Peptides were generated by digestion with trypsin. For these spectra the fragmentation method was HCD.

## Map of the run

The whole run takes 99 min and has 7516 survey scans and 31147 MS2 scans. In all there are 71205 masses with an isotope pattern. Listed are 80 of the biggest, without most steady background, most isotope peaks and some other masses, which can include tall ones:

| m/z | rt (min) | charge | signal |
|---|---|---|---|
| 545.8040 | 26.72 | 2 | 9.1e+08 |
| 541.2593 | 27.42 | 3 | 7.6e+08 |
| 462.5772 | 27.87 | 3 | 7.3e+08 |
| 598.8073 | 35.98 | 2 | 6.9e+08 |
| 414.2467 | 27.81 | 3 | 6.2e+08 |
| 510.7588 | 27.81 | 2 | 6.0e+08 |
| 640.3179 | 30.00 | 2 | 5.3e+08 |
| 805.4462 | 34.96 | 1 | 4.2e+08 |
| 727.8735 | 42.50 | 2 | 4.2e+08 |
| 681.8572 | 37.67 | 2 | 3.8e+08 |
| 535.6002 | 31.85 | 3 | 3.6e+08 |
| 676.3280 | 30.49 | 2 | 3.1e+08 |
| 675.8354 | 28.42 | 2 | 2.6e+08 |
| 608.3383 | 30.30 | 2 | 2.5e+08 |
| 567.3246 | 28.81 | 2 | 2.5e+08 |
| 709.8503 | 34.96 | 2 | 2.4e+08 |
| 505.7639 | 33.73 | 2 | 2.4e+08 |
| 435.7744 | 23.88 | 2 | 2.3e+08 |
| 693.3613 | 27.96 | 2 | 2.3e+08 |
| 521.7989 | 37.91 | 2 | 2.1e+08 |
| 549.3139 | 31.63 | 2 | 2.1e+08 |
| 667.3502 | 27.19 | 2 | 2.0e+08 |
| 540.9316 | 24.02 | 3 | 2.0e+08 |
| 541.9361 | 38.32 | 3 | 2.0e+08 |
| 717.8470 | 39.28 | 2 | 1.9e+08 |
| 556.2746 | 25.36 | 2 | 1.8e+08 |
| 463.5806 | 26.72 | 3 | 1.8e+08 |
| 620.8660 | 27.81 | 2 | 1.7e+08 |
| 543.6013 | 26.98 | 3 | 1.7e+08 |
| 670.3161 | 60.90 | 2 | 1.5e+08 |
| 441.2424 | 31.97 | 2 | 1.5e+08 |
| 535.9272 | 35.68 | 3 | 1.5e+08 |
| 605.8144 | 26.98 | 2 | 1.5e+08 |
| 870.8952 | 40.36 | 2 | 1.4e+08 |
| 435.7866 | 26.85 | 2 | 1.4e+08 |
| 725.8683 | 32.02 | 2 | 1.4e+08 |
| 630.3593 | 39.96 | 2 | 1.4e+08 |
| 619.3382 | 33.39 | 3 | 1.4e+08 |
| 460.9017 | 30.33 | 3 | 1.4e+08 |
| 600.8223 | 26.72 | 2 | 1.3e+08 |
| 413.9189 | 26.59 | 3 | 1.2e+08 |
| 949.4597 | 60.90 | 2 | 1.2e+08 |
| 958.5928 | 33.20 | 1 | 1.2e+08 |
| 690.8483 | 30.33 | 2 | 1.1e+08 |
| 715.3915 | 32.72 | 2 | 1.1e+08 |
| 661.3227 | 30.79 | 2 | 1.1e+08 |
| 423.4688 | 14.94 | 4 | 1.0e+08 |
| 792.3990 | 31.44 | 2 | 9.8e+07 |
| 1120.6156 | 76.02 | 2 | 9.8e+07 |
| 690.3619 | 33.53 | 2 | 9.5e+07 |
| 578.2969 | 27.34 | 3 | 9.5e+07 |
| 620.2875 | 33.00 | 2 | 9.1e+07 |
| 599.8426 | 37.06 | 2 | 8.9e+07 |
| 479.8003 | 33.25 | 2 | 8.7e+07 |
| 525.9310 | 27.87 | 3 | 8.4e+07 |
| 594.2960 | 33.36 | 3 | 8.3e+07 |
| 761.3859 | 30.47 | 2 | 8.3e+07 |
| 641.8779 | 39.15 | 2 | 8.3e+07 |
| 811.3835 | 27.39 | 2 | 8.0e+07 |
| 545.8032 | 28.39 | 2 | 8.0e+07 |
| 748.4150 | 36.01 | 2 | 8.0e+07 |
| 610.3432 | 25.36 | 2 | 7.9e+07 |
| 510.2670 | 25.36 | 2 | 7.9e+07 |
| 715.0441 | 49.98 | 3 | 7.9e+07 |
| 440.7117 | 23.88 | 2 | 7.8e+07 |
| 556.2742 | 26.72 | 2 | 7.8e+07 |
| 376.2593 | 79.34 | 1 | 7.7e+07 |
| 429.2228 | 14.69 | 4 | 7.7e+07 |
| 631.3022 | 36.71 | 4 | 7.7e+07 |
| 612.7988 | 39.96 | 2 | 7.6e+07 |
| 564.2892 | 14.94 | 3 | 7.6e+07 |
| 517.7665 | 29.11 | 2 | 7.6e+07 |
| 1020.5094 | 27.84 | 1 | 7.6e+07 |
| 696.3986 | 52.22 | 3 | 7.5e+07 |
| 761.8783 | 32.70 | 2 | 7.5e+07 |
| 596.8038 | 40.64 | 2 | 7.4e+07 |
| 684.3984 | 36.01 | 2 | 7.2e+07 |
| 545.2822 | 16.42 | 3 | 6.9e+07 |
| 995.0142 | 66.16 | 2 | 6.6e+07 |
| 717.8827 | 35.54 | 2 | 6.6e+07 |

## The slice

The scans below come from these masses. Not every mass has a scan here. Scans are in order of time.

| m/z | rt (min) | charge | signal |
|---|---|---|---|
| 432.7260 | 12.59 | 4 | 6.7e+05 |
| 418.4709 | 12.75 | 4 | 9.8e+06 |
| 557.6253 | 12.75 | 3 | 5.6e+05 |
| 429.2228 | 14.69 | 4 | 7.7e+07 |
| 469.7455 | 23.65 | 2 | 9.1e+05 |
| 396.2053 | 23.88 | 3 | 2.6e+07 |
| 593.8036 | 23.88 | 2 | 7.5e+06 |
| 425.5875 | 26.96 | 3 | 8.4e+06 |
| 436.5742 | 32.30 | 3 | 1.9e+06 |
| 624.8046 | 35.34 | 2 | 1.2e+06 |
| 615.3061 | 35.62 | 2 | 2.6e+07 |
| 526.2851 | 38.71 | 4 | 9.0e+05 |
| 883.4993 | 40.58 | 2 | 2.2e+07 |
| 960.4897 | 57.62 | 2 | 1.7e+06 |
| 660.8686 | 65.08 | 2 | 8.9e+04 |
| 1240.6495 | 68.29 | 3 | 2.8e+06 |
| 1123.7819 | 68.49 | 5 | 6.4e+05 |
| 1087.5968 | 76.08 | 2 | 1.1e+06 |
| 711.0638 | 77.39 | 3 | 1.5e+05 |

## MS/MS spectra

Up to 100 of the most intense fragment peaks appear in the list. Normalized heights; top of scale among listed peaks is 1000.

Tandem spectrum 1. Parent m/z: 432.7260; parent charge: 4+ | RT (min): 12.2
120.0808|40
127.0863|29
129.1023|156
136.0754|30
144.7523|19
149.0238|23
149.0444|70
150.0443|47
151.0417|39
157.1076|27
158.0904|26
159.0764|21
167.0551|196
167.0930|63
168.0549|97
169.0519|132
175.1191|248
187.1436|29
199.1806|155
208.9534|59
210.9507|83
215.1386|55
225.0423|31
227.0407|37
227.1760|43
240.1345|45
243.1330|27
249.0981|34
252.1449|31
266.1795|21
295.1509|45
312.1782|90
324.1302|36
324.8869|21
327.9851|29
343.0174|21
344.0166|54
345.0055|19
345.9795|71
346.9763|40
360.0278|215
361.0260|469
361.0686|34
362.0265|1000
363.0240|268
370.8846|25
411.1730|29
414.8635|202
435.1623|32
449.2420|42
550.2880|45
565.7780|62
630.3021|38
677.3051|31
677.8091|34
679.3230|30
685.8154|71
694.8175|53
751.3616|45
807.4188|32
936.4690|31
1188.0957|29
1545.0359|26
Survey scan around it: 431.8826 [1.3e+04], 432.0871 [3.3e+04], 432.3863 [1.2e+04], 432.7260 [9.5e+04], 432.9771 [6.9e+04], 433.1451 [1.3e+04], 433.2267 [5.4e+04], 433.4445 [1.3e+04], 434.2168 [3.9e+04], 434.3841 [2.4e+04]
Peak annotations: 175.1191 = y1, 199.1806 = a2, 312.1782 = y2, 685.8154 = y10-18(2+), 565.7780 = y8(2+), 694.8175 = y10(2+), 550.2880 = y4, 751.3616 = y11(2+), 295.1509 = y2-17, 227.1760 = b2, 449.2420 = y3, 630.3021 = y9(2+), 807.4188 = y6, 936.4690 = y7, 679.3230 = y5, 157.1076 = y1-18, 158.0904 = y1-17
Interpretation: ILLEEH[Carbamidomethyl]EKETHHR, likely, 70%

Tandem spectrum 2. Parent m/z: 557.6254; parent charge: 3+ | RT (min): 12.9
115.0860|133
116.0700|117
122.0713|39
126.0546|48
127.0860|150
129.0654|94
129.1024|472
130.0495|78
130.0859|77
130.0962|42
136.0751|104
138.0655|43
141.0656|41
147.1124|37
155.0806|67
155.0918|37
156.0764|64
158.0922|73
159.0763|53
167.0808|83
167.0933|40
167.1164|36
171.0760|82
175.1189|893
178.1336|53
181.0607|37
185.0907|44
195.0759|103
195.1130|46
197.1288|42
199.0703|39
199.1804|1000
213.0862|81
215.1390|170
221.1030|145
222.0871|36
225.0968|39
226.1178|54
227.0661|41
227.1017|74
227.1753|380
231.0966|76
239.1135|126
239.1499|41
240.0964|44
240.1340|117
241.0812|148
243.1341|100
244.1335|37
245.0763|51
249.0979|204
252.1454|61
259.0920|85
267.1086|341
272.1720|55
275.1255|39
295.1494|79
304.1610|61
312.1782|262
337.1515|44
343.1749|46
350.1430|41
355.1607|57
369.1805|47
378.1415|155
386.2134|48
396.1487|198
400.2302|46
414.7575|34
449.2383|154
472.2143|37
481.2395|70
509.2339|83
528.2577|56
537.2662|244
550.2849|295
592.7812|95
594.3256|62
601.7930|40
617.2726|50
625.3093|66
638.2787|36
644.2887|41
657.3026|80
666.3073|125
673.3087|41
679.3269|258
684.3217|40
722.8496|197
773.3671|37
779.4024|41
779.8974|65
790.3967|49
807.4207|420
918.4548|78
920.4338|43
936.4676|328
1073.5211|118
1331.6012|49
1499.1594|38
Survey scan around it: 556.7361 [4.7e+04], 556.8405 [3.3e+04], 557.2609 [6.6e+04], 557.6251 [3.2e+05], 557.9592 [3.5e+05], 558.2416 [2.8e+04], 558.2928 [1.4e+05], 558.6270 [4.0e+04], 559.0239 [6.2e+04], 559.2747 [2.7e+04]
Peak annotations: 199.1804 = a2, 175.1189 = y1, 807.4207 = y6, 227.1753 = b2, 267.1086 = internal-EH, 936.4676 = y7, 550.2849 = y4, 312.1782 = y2, 679.3269 = y5, 537.2662 = y8(2+), 249.0979 = internal-EH-18, 396.1487 = internal-EEH, 722.8496 = y11(2+), 215.1390 = internal-LE-28, 378.1415 = internal-EEH-18, 449.2383 = y3, 241.0812 = internal-EE-18, 221.1030 = internal-TH-18, 239.1135 = internal-TH, 666.3073 = y10(2+), 1073.5211 = y8, 243.1341 = internal-LE, 592.7812 = y9-18(2+), 259.0920 = internal-EE, 509.2339 = internal-LEEH, 213.0862 = internal-ET-18, 657.3026 = y10-18(2+), 295.1494 = y2-17, 918.4548 = y7-18, 231.0966 = internal-ET, 158.0922 = y1-17, 528.2577 = y8-18(2+), 790.3967 = y6-17, 1331.6012 = y10, 601.7930 = y9(2+), 275.1255 = internal-HH
Interpretation: ILLEEHEKETHHR, near certain, 99%

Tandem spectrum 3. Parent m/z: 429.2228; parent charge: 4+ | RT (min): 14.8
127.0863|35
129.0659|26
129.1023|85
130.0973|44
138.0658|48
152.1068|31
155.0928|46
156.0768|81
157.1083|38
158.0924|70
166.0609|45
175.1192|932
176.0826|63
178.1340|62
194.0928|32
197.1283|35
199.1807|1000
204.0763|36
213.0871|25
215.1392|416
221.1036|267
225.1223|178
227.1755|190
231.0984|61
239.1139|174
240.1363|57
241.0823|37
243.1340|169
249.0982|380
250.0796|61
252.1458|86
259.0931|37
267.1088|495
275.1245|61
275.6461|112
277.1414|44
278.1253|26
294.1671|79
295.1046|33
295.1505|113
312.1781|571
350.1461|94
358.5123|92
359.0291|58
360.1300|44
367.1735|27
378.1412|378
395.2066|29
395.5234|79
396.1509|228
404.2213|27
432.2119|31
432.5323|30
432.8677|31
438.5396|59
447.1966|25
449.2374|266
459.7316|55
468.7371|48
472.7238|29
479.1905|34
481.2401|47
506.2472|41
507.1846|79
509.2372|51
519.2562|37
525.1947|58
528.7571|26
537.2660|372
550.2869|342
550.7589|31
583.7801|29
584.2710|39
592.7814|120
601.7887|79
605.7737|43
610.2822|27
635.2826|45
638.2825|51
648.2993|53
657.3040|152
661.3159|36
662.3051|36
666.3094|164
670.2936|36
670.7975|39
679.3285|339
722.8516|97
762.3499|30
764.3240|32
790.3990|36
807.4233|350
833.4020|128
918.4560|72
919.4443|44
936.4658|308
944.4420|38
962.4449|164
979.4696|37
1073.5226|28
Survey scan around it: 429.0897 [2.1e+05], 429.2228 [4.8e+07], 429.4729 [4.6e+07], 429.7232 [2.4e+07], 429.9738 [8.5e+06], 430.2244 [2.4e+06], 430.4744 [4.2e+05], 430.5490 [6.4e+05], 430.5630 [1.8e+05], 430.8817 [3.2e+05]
Peak annotations: no ion series assigned
Interpretation: no peptide assigned

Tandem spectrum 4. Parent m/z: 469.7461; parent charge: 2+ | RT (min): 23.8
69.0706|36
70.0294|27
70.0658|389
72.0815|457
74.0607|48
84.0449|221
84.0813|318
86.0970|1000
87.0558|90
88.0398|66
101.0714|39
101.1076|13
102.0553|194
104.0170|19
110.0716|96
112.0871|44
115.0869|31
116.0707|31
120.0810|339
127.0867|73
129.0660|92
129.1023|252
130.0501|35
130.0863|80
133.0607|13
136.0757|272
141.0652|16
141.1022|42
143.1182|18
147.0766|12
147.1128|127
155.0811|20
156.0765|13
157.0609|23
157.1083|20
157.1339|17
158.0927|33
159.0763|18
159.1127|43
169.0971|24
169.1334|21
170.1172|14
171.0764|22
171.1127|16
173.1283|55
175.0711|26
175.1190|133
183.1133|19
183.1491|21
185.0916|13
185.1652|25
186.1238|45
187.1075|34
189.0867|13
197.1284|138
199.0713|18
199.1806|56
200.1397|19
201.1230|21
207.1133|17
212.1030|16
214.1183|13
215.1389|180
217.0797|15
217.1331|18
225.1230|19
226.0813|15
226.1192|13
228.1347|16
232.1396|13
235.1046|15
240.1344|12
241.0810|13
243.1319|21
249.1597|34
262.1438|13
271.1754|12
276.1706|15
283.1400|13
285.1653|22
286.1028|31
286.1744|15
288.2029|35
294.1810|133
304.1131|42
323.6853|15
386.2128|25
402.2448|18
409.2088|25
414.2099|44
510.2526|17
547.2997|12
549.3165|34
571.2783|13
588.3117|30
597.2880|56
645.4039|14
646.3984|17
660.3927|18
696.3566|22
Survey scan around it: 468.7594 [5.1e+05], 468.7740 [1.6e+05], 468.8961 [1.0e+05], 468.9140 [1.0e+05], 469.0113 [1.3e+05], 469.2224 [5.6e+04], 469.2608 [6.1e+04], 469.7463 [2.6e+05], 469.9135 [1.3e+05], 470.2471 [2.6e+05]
Peak annotations: 86.0970 = imm(L/I), 72.0815 = imm(V), 120.0810 = imm(F), 84.0813 = imm(K-17), 129.1023 = y1-18, 84.0449 = imm(E-18), 102.0553 = a1, 215.1389 = a2, 294.1810 = y2, 147.1128 = y1, 130.0863 = y1-17, 88.0398 = imm(D), 597.2880 = y5, 74.0607 = imm(T), 159.1127 = internal-VS-28, 304.1131 = internal-STD, 187.1075 = internal-VS, 286.1028 = internal-STD-18, 409.2088 = y3, 169.0971 = internal-VS-18, 171.0764 = internal-ST-18, 696.3566 = y6, 243.1319 = b2, 225.1230 = b2-18, 199.0713 = internal-TD-18, 510.2526 = y4, 276.1706 = y2-18, 217.0797 = internal-TD, 189.0867 = internal-ST, 101.1076 = imm(K)
Interpretation: EIVSTDFK, near certain, 99%

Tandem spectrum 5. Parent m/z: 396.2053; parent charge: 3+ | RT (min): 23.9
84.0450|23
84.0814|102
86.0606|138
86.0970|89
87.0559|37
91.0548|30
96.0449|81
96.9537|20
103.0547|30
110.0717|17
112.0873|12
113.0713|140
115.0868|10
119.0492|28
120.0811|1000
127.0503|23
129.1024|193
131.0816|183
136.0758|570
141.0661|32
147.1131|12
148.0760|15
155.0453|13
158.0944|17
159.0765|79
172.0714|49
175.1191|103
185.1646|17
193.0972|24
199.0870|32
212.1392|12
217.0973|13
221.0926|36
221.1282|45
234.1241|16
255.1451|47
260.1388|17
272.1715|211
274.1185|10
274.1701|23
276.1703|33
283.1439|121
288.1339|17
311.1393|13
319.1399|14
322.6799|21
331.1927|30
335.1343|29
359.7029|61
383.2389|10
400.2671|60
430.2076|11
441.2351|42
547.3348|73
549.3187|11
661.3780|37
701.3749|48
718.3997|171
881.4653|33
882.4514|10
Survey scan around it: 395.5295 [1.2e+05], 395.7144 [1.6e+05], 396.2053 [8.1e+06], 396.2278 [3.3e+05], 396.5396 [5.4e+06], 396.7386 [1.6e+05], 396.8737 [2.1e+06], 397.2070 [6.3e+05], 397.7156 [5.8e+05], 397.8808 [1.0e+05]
Peak annotations: 120.0811 = imm(F), 136.0758 = imm(Y), 272.1715 = y2, 131.0816 = a2, 718.3997 = y6, 283.1439 = internal-FY-28, 175.1191 = y1, 84.0814 = imm(K-17), 159.0765 = b2, 547.3348 = y4, 359.7029 = y6(2+), 400.2671 = y3, 172.0714 = internal-GN, 701.3749 = y6-17, 255.1451 = y2-17, 441.2351 = y7(2+), 661.3780 = y5, 87.0559 = imm(N), 221.0926 = internal-YG, 881.4653 = y7, 276.1703 = internal-FK, 141.0661 = b2-18, 331.1927 = y5(2+), 335.1343 = internal-YGN, 193.0972 = internal-YG-28, 274.1701 = y4(2+), 322.6799 = y5-17(2+), 158.0944 = y1-17, 288.1339 = b3-18, 319.1399 = internal-GNF, 311.1393 = internal-FY, 112.0873 = imm(R-17), 383.2389 = y3-17
Interpretation: GTFYGNFKPR, near certain, 99%

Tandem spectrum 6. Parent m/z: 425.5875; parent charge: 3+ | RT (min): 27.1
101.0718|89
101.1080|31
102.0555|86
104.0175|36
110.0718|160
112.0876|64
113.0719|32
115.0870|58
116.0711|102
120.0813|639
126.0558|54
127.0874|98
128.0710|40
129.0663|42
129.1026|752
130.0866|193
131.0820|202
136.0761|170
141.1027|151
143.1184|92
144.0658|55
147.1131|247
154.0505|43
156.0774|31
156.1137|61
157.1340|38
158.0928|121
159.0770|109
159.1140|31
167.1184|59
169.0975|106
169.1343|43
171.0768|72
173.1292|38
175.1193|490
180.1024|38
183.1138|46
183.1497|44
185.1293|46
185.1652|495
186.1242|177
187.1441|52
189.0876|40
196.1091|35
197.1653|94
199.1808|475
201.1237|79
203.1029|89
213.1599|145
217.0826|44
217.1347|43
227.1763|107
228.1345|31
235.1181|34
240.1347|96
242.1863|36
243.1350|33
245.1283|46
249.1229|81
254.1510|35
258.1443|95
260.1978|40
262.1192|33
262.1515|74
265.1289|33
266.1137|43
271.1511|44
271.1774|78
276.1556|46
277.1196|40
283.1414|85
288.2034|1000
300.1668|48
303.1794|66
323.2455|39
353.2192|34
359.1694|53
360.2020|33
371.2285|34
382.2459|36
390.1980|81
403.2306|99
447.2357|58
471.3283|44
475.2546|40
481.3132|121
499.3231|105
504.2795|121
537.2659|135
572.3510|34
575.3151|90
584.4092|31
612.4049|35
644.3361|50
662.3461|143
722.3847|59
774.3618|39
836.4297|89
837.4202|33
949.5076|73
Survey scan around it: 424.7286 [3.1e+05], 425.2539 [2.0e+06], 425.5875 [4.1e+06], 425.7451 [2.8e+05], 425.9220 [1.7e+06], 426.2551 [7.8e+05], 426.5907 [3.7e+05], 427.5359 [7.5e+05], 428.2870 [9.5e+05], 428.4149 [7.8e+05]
Peak annotations: 288.2034 = y2, 175.1193 = y1, 662.3461 = y6, 158.0928 = y1-17, 481.3132 = b5-18, 504.2795 = y4, 499.3231 = b5, 403.2306 = y3, 240.1347 = internal-VGT-18, 258.1443 = internal-VGT, 575.3151 = y5, 271.1774 = y2-17, 112.0876 = imm(R-17), 644.3361 = y6-18, 471.3283 = a5, 323.2455 = b3-18, 242.1863 = b2, 612.4049 = b6, 371.2285 = internal-LVGT, 584.4092 = a6, 101.1080 = a1
Interpretation: KLVGTLSATDLR isolated at M+1, likely, 80%; or KLVGTISATDLR isolated at M+1, long shot, 15%
Mass alone cannot separate the I and L versions.

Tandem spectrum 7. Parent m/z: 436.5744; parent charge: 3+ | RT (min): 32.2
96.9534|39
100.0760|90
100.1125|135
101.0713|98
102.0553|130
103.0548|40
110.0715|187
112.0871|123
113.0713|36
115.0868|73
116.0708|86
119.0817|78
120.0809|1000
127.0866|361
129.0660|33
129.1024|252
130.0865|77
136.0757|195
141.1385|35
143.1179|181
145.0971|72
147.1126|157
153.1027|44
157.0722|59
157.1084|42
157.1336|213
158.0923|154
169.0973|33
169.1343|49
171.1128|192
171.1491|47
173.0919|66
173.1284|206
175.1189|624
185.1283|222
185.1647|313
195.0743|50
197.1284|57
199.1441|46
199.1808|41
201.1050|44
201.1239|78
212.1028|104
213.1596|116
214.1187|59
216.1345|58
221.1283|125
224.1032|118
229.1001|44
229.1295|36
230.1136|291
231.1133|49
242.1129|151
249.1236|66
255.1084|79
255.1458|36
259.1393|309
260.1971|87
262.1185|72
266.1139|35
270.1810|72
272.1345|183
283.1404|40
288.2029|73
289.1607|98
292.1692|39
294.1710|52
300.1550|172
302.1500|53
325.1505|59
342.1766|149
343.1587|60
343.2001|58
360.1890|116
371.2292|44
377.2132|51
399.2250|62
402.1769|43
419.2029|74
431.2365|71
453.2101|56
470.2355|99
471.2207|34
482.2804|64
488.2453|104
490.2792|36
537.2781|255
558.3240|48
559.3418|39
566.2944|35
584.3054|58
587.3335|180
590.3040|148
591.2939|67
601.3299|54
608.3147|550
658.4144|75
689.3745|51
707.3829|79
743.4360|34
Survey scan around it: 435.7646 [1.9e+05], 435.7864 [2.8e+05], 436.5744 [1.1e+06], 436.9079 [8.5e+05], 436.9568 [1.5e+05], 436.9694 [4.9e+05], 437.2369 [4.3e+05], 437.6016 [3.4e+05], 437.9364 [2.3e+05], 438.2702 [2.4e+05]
Peak annotations: 120.0809 = imm(F), 175.1189 = y1, 608.3147 = y5, 259.1393 = b2, 537.2781 = y4, 272.1345 = y2-17, 158.0923 = y1-17, 242.1129 = b2-17, 342.1766 = b3-18, 590.3040 = y5-18, 112.0871 = imm(R-17), 360.1890 = b3, 488.2453 = b4, 470.2355 = b4-18, 289.1607 = y2, 101.0713 = imm(Q), 707.3829 = y6, 419.2029 = y3-17, 591.2939 = y5-17, 343.1587 = b3-17, 343.2001 = internal-TQL, 584.3054 = b5-17, 601.3299 = b5, 689.3745 = y6-18, 377.2132 = b7-18(2+), 157.1084 = y1-18, 471.2207 = b4-17
Interpretation: SK[Carbamyl]TQLVATFNR, likely, 65%; or [Carbamyl]-SKTQLVATFNR, long shot, 25%
Same sequence; the site is what is uncertain.

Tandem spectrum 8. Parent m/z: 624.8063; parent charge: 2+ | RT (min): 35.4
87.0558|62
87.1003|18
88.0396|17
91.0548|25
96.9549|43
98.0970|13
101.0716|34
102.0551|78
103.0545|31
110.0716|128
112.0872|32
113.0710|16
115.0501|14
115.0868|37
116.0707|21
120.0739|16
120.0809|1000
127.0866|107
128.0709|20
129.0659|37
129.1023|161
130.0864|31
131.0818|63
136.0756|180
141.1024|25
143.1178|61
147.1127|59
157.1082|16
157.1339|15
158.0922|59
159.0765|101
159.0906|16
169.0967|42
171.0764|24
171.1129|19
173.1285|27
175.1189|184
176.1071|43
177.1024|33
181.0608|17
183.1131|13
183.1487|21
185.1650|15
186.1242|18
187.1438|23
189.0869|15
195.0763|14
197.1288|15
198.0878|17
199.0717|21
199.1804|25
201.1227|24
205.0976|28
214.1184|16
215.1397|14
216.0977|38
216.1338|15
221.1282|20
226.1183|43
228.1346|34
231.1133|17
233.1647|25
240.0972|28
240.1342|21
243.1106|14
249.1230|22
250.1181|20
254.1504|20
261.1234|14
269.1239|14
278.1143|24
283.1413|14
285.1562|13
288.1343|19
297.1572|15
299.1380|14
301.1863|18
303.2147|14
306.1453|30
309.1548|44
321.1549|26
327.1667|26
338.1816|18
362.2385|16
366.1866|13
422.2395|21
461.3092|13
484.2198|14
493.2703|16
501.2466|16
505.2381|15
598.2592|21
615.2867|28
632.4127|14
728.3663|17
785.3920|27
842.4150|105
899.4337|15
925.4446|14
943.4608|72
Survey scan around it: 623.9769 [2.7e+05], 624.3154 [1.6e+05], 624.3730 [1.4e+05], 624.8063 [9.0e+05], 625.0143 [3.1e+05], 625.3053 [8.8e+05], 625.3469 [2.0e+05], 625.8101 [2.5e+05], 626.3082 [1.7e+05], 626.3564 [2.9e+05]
Peak annotations: 120.0809 = imm(F), 175.1189 = y1, 136.0756 = imm(Y), 842.4150 = y7, 159.0765 = b2, 943.4608 = y8, 131.0818 = a2, 87.0558 = imm(N), 143.1178 = internal-GL-28, 158.0922 = y1-17, 216.0977 = internal-TGG, 228.1346 = internal-LN, 177.1024 = internal-GF-28, 112.0872 = imm(R-17), 306.1453 = b3, 615.2867 = y4, 205.0976 = internal-GF, 785.3920 = y6, 321.1549 = y2-17, 278.1143 = internal-NY, 249.1230 = internal-FT, 598.2592 = y4-17, 221.1282 = internal-FT-28, 250.1181 = internal-NY-28, 171.1129 = internal-GL, 288.1343 = b3-18, 338.1816 = y2, 198.0878 = internal-TGG-18, 728.3663 = y5, 231.1133 = internal-FT-18, 157.1082 = y1-18, 501.2466 = y3, 484.2198 = y3-17, 115.0501 = internal-GG, 925.4446 = y8-18, 285.1562 = internal-GLN
Interpretation: TGFTGGLNYYR, near certain, 98%

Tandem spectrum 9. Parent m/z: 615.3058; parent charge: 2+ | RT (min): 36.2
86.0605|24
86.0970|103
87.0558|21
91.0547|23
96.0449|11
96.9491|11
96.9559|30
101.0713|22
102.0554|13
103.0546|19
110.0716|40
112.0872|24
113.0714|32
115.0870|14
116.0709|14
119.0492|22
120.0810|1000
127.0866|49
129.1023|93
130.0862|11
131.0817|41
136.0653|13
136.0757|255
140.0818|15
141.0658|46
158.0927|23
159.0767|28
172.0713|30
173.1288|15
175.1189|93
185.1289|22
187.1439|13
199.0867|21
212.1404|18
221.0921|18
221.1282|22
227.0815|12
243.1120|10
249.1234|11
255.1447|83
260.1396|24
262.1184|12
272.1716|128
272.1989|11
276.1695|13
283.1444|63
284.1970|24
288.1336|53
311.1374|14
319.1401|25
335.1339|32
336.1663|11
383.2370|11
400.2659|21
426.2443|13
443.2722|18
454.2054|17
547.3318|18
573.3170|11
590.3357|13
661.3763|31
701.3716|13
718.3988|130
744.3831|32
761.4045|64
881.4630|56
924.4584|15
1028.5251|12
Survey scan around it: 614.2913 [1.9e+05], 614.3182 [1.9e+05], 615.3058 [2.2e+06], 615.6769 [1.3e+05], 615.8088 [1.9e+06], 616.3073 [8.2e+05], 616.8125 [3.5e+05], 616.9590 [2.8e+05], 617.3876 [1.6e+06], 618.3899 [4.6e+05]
Peak annotations: no ion series assigned
Interpretation: not identified

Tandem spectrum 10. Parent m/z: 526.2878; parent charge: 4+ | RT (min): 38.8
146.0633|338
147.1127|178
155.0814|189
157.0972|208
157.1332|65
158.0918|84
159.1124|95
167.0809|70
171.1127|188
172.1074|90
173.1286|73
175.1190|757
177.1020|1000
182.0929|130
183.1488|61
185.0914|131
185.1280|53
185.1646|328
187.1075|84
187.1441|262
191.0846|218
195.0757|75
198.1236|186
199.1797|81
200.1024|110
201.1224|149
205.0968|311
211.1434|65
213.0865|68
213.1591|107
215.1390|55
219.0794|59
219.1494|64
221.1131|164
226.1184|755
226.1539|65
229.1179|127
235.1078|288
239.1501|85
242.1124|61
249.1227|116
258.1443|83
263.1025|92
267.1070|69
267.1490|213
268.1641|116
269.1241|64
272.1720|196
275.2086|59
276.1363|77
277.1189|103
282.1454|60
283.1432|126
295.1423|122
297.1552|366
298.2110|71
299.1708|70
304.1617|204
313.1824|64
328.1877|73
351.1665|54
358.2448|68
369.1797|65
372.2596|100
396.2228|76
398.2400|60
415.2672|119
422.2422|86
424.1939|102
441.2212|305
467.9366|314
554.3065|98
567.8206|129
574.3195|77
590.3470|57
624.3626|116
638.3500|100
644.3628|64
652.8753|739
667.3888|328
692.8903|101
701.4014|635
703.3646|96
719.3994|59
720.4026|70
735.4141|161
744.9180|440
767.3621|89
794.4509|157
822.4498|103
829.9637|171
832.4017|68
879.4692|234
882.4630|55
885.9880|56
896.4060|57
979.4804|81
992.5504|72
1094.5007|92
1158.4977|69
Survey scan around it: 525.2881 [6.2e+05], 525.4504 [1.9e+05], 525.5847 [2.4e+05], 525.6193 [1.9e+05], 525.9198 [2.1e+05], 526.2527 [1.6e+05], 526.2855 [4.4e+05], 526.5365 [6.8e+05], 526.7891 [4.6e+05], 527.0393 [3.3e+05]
Peak annotations: 175.1190 = y1, 652.8753 = y11(2+), 701.4014 = y12(2+), 744.9180 = y13(2+), 297.1552 = internal-PQA, 667.3888 = y5, 467.9366 = y12(3+), 441.2212 = y3, 879.4692 = y7, 191.0846 = a2, 304.1617 = y2, 829.9637 = y15(2+), 221.1131 = y3(2+), 794.4509 = y14(2+), 567.8206 = y9(2+), 624.3626 = y10(2+), 268.1641 = internal-PGL, 822.4498 = b16-18(2+), 424.1939 = y3-17, 692.8903 = y12-17(2+), 554.3065 = y4, 158.0918 = y1-17, 258.1443 = internal-AVS, 396.2228 = internal-PQAV, 299.1708 = internal-QAV, 644.3628 = y11-17(2+), 242.1124 = internal-SPG, 219.0794 = b2
Interpretation: MSPQAVSPGLVRPDLLHER, very likely, 90%

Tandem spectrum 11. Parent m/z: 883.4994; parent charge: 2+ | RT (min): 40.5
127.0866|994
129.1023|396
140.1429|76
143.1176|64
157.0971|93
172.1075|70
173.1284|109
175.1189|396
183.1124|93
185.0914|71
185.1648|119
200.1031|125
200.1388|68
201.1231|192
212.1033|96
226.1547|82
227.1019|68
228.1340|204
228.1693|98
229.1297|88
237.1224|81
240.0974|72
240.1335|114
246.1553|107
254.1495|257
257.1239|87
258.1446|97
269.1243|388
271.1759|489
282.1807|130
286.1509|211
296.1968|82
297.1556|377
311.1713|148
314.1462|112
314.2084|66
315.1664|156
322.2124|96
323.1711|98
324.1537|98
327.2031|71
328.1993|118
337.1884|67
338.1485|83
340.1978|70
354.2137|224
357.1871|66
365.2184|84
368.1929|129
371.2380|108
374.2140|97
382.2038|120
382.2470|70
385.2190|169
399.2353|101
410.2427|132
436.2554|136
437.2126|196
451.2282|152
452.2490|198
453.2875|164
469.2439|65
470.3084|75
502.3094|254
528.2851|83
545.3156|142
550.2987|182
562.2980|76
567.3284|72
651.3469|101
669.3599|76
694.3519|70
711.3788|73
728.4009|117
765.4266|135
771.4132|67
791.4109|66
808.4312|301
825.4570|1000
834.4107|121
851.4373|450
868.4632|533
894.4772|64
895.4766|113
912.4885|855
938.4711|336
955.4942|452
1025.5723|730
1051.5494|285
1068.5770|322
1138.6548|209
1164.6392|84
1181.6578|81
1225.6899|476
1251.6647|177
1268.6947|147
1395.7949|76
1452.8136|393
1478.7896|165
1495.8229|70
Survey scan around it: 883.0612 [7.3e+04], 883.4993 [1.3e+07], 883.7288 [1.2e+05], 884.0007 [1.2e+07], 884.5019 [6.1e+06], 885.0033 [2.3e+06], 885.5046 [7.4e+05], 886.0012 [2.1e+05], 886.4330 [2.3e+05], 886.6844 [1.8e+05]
Peak annotations: no ion series assigned
Interpretation: unidentified

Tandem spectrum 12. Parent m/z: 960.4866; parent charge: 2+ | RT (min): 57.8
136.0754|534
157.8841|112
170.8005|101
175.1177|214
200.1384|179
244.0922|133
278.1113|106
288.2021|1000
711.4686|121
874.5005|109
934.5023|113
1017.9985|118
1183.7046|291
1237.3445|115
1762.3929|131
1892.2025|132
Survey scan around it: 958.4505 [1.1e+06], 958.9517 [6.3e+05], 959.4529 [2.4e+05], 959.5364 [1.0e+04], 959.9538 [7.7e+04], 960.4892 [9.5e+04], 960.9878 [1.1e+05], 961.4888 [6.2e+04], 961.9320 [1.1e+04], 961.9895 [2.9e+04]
Peak annotations: 288.2021 = y2, 136.0754 = imm(Y), 1183.7046 = y11, 175.1177 = y1, 244.0922 = internal-DQ, 874.5005 = y8, 278.1113 = b2
Interpretation: YNDQDTPVIAVSLTDIR, very likely, 90%

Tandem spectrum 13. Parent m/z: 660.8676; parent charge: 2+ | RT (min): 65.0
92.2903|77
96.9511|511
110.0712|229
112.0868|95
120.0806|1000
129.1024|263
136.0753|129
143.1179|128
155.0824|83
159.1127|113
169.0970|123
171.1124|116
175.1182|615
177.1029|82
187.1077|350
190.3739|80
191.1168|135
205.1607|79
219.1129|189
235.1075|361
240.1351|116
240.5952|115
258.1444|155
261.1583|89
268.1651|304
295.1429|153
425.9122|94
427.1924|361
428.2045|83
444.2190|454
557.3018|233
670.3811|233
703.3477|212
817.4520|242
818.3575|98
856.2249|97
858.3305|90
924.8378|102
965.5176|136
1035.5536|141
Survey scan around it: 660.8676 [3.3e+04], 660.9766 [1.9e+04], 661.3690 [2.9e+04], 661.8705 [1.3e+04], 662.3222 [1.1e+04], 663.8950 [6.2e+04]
Peak annotations: 120.0806 = imm(F), 175.1182 = y1, 444.2190 = y4, 427.1924 = y4-17, 187.1077 = b2, 268.1651 = b3-18, 817.4520 = y7, 670.3811 = y6, 557.3018 = y5, 219.1129 = internal-AF, 258.1444 = internal-SVA, 295.1429 = internal-FF, 1035.5536 = y9, 191.1168 = internal-AF-28, 143.1179 = internal-VA-28, 169.0970 = b2-18, 171.1124 = internal-VA, 240.1351 = internal-SVA-18, 159.1127 = a2, 112.0868 = imm(R-17), 261.1583 = internal-FL, 155.0824 = internal-PG
Interpretation: VSVAFFLIPGDR, near certain, 99%

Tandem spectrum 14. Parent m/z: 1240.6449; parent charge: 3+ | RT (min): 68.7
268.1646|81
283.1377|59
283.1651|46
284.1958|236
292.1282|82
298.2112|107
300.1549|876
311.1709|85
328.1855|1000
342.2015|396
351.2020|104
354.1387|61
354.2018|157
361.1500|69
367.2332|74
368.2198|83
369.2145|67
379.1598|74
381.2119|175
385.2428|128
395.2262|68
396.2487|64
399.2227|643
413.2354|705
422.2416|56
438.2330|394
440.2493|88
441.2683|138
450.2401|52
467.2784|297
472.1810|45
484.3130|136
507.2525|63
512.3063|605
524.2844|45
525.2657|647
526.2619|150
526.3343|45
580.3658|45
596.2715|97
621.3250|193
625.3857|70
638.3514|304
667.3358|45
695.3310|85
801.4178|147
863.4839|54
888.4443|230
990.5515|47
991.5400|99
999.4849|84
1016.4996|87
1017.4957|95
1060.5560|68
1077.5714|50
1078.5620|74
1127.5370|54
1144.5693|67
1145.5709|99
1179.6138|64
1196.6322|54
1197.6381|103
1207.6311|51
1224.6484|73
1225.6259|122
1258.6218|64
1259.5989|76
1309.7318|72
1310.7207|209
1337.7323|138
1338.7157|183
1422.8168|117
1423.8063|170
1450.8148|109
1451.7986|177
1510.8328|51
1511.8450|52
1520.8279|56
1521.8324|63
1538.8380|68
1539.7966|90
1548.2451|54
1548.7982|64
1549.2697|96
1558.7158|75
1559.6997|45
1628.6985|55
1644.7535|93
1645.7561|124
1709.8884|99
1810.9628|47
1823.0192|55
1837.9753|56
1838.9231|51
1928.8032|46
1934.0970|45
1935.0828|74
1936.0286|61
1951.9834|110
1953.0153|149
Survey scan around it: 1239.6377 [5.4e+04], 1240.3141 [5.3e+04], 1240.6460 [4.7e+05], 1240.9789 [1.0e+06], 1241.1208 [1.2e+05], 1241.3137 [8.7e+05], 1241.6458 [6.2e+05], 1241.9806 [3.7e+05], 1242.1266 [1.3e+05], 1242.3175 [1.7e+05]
Peak annotations: 328.1855 = b3, 300.1549 = internal-DLA, 413.2354 = internal-LDLA, 525.2657 = y5, 512.3063 = b5, 342.2015 = internal-LDL, 438.2330 = y4, 638.3514 = y6, 888.4443 = y8, 621.3250 = y6-17, 381.2119 = y3, 801.4178 = y7, 441.2683 = b4, 484.3130 = a5, 1645.7561 = y15, 298.2112 = internal-LAI, 1017.4957 = y9 M+1, 1016.4996 = y9, 311.1709 = y6-17(2+), 999.4849 = y9-17, 292.1282 = internal-SGF, 1259.5989 = y11, 1558.7158 = y14, 379.1598 = internal-QSY, 625.3857 = b6, 361.1500 = internal-QSY-18, 1144.5693 = y10, 507.2525 = y5-18, 283.1377 = internal-PGQ, 1628.6985 = y15-17, 1127.5370 = y10-17, 1207.6311 = y33(3+), 1810.9628 = y33(2+), 524.2844 = internal-PGQLQ
Interpretation: VLDLAIPVNRPGQLQSFLLSGNQN[Deamidated]QQSYLSGFSK, toss-up, 45%; or VLDLAIPVNRPGQLQSFLLSGN[Deamidated]QNQQSYLSGFSK, long shot, 20%; or VLDLAIPVNRPGQLQSFLLSGNQ[Deamidated]NQQSYLSGFSK, long shot, 15%
Same sequence; the site is what is uncertain.

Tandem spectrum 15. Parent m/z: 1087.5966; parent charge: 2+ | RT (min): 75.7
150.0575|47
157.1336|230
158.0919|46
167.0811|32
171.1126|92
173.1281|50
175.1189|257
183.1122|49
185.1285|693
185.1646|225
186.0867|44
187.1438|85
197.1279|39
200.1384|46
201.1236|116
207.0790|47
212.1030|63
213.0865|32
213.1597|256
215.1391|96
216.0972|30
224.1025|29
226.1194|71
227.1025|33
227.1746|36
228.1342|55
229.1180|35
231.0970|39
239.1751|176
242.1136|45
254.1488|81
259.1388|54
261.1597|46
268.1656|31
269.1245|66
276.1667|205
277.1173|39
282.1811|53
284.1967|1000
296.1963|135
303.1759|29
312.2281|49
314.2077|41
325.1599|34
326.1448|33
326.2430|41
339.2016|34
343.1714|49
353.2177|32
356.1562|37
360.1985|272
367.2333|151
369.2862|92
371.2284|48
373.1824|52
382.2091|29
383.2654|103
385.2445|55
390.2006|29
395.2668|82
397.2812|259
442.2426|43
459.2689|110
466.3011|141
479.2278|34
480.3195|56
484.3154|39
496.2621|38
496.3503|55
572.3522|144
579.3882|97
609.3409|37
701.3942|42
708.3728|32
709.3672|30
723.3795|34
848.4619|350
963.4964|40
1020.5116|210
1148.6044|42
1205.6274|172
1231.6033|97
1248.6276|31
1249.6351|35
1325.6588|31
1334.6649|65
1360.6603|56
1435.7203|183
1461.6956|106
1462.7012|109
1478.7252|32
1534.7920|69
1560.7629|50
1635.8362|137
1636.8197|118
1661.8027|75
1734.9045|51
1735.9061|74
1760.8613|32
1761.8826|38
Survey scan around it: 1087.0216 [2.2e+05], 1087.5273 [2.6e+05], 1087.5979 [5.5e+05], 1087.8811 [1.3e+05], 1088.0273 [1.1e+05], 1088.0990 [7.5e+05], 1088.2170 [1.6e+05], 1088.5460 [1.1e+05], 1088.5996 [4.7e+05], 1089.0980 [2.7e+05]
Peak annotations: no ion series assigned
Interpretation: unidentified

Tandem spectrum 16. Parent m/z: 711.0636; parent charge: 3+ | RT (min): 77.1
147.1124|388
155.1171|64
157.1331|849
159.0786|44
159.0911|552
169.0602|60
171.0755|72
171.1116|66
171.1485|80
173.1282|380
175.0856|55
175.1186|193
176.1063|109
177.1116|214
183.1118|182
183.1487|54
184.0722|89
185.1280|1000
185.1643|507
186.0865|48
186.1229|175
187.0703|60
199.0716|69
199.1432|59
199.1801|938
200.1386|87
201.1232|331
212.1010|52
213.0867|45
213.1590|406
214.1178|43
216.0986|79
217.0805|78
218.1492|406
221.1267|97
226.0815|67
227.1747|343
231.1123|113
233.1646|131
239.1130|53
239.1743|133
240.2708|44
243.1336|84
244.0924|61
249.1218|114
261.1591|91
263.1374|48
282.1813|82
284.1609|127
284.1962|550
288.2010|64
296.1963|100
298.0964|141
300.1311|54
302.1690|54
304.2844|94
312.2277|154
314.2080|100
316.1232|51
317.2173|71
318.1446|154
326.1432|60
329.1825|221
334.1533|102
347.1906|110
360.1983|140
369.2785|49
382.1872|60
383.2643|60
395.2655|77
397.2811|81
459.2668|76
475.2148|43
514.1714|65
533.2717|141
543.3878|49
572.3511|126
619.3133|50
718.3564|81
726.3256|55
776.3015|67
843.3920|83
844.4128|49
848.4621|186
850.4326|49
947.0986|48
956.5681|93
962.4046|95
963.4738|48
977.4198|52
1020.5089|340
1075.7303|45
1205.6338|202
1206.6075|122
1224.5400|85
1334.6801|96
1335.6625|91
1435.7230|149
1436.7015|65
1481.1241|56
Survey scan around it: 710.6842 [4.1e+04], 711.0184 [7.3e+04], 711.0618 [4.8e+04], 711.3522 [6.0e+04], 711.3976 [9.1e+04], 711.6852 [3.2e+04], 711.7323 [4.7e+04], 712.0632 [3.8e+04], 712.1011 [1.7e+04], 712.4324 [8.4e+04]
Peak annotations: 185.1280 = b2, 157.1331 = a2, 284.1962 = b3, 1020.5089 = y9, 1205.6338 = y11, 175.1186 = y1, 848.4621 = y7, 312.2277 = internal-VIV, 1435.7230 = y13, 360.1983 = y3, 284.1609 = internal-TVT-18, 572.3511 = y5, 314.2080 = internal-IVT, 296.1963 = internal-IVT-18, 397.2811 = b4, 718.3564 = y13(2+), 459.2668 = y4, 302.1690 = internal-TVT
Interpretation: AIVIVTVTEGKGDFELVGQR, near certain, 99%

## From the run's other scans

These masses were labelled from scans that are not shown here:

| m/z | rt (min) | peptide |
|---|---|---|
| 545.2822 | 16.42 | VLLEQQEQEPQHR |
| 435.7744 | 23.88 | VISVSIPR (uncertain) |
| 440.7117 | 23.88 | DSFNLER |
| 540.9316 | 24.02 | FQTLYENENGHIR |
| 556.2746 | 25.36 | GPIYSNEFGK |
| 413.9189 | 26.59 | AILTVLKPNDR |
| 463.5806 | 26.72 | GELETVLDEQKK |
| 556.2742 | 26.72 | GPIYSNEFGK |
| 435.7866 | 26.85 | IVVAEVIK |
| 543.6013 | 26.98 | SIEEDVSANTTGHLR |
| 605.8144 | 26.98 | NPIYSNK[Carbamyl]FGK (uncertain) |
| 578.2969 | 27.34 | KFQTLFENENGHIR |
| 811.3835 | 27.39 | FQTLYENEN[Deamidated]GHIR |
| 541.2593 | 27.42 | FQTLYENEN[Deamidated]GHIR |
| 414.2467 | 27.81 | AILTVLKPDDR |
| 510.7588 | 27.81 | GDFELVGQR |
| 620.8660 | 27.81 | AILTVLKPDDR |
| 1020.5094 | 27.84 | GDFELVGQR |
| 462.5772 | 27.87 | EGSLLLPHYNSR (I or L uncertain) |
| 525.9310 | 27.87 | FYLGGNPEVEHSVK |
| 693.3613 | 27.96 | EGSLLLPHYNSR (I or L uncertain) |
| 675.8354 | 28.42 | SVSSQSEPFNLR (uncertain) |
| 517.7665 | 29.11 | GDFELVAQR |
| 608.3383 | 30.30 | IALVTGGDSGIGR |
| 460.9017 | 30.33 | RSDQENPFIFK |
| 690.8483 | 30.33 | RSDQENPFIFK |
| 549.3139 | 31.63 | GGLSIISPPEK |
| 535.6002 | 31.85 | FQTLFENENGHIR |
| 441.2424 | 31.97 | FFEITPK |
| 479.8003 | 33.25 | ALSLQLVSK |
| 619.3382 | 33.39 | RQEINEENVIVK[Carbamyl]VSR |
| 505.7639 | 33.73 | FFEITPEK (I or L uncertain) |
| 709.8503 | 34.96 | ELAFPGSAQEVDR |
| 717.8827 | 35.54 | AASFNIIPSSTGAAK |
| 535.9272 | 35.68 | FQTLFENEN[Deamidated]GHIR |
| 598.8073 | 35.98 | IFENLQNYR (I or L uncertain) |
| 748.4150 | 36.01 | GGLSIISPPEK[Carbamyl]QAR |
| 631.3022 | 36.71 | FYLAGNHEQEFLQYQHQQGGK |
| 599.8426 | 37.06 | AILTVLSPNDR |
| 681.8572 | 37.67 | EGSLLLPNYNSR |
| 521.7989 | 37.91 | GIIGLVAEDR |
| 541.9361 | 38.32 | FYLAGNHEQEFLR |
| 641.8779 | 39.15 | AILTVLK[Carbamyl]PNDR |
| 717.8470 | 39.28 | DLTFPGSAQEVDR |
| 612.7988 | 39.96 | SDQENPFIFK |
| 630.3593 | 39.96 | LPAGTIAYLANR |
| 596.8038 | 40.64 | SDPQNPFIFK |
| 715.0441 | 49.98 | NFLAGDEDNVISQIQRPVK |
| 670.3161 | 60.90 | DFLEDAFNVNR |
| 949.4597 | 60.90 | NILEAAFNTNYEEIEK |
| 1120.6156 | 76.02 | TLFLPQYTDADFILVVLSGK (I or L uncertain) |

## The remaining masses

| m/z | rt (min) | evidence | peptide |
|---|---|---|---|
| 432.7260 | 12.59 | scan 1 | ILLEEH[Carbamidomethyl]EKETHHR (uncertain) |
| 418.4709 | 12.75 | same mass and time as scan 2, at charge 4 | ILLEEHEKETHHR |
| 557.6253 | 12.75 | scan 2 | ILLEEHEKETHHR |
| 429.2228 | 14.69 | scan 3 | no label |
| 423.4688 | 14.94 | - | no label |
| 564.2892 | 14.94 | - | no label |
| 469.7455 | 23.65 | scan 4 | EIVSTDFK |
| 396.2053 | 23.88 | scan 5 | GTFYGNFKPR |
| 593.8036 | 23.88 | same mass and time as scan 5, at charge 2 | GTFYGNFKPR |
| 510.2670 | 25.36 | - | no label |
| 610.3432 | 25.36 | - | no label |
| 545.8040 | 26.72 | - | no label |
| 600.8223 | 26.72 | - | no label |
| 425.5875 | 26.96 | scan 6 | KLVGTLSATDLR isolated at M+1 (I or L uncertain) |
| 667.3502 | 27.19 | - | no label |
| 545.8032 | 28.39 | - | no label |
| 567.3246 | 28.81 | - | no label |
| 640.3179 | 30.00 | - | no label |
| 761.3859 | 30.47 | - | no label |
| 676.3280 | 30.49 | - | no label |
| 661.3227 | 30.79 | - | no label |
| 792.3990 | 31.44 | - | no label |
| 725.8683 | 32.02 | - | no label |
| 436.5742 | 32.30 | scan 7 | SK[Carbamyl]TQLVATFNR (site uncertain) |
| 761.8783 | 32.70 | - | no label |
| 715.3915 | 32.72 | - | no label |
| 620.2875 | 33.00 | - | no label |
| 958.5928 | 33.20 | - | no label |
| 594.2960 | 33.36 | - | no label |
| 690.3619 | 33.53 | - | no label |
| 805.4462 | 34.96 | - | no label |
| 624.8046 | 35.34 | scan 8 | TGFTGGLNYYR |
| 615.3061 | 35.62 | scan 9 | no label |
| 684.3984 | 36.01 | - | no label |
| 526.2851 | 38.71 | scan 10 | MSPQAVSPGLVRPDLLHER |
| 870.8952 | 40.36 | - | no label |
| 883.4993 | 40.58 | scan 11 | no label |
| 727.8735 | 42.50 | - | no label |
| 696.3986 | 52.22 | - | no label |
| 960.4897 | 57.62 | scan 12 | YNDQDTPVIAVSLTDIR |
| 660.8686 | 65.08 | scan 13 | VSVAFFLIPGDR |
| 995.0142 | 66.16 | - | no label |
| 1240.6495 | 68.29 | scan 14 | VLDLAIPVNRPGQLQSFLLSGNQN[Deamidated]QQSYLSGFSK (only a guess) |
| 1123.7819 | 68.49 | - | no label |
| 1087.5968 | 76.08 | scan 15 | no label |
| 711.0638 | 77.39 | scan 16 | AIVIVTVTEGKGDFELVGQR |
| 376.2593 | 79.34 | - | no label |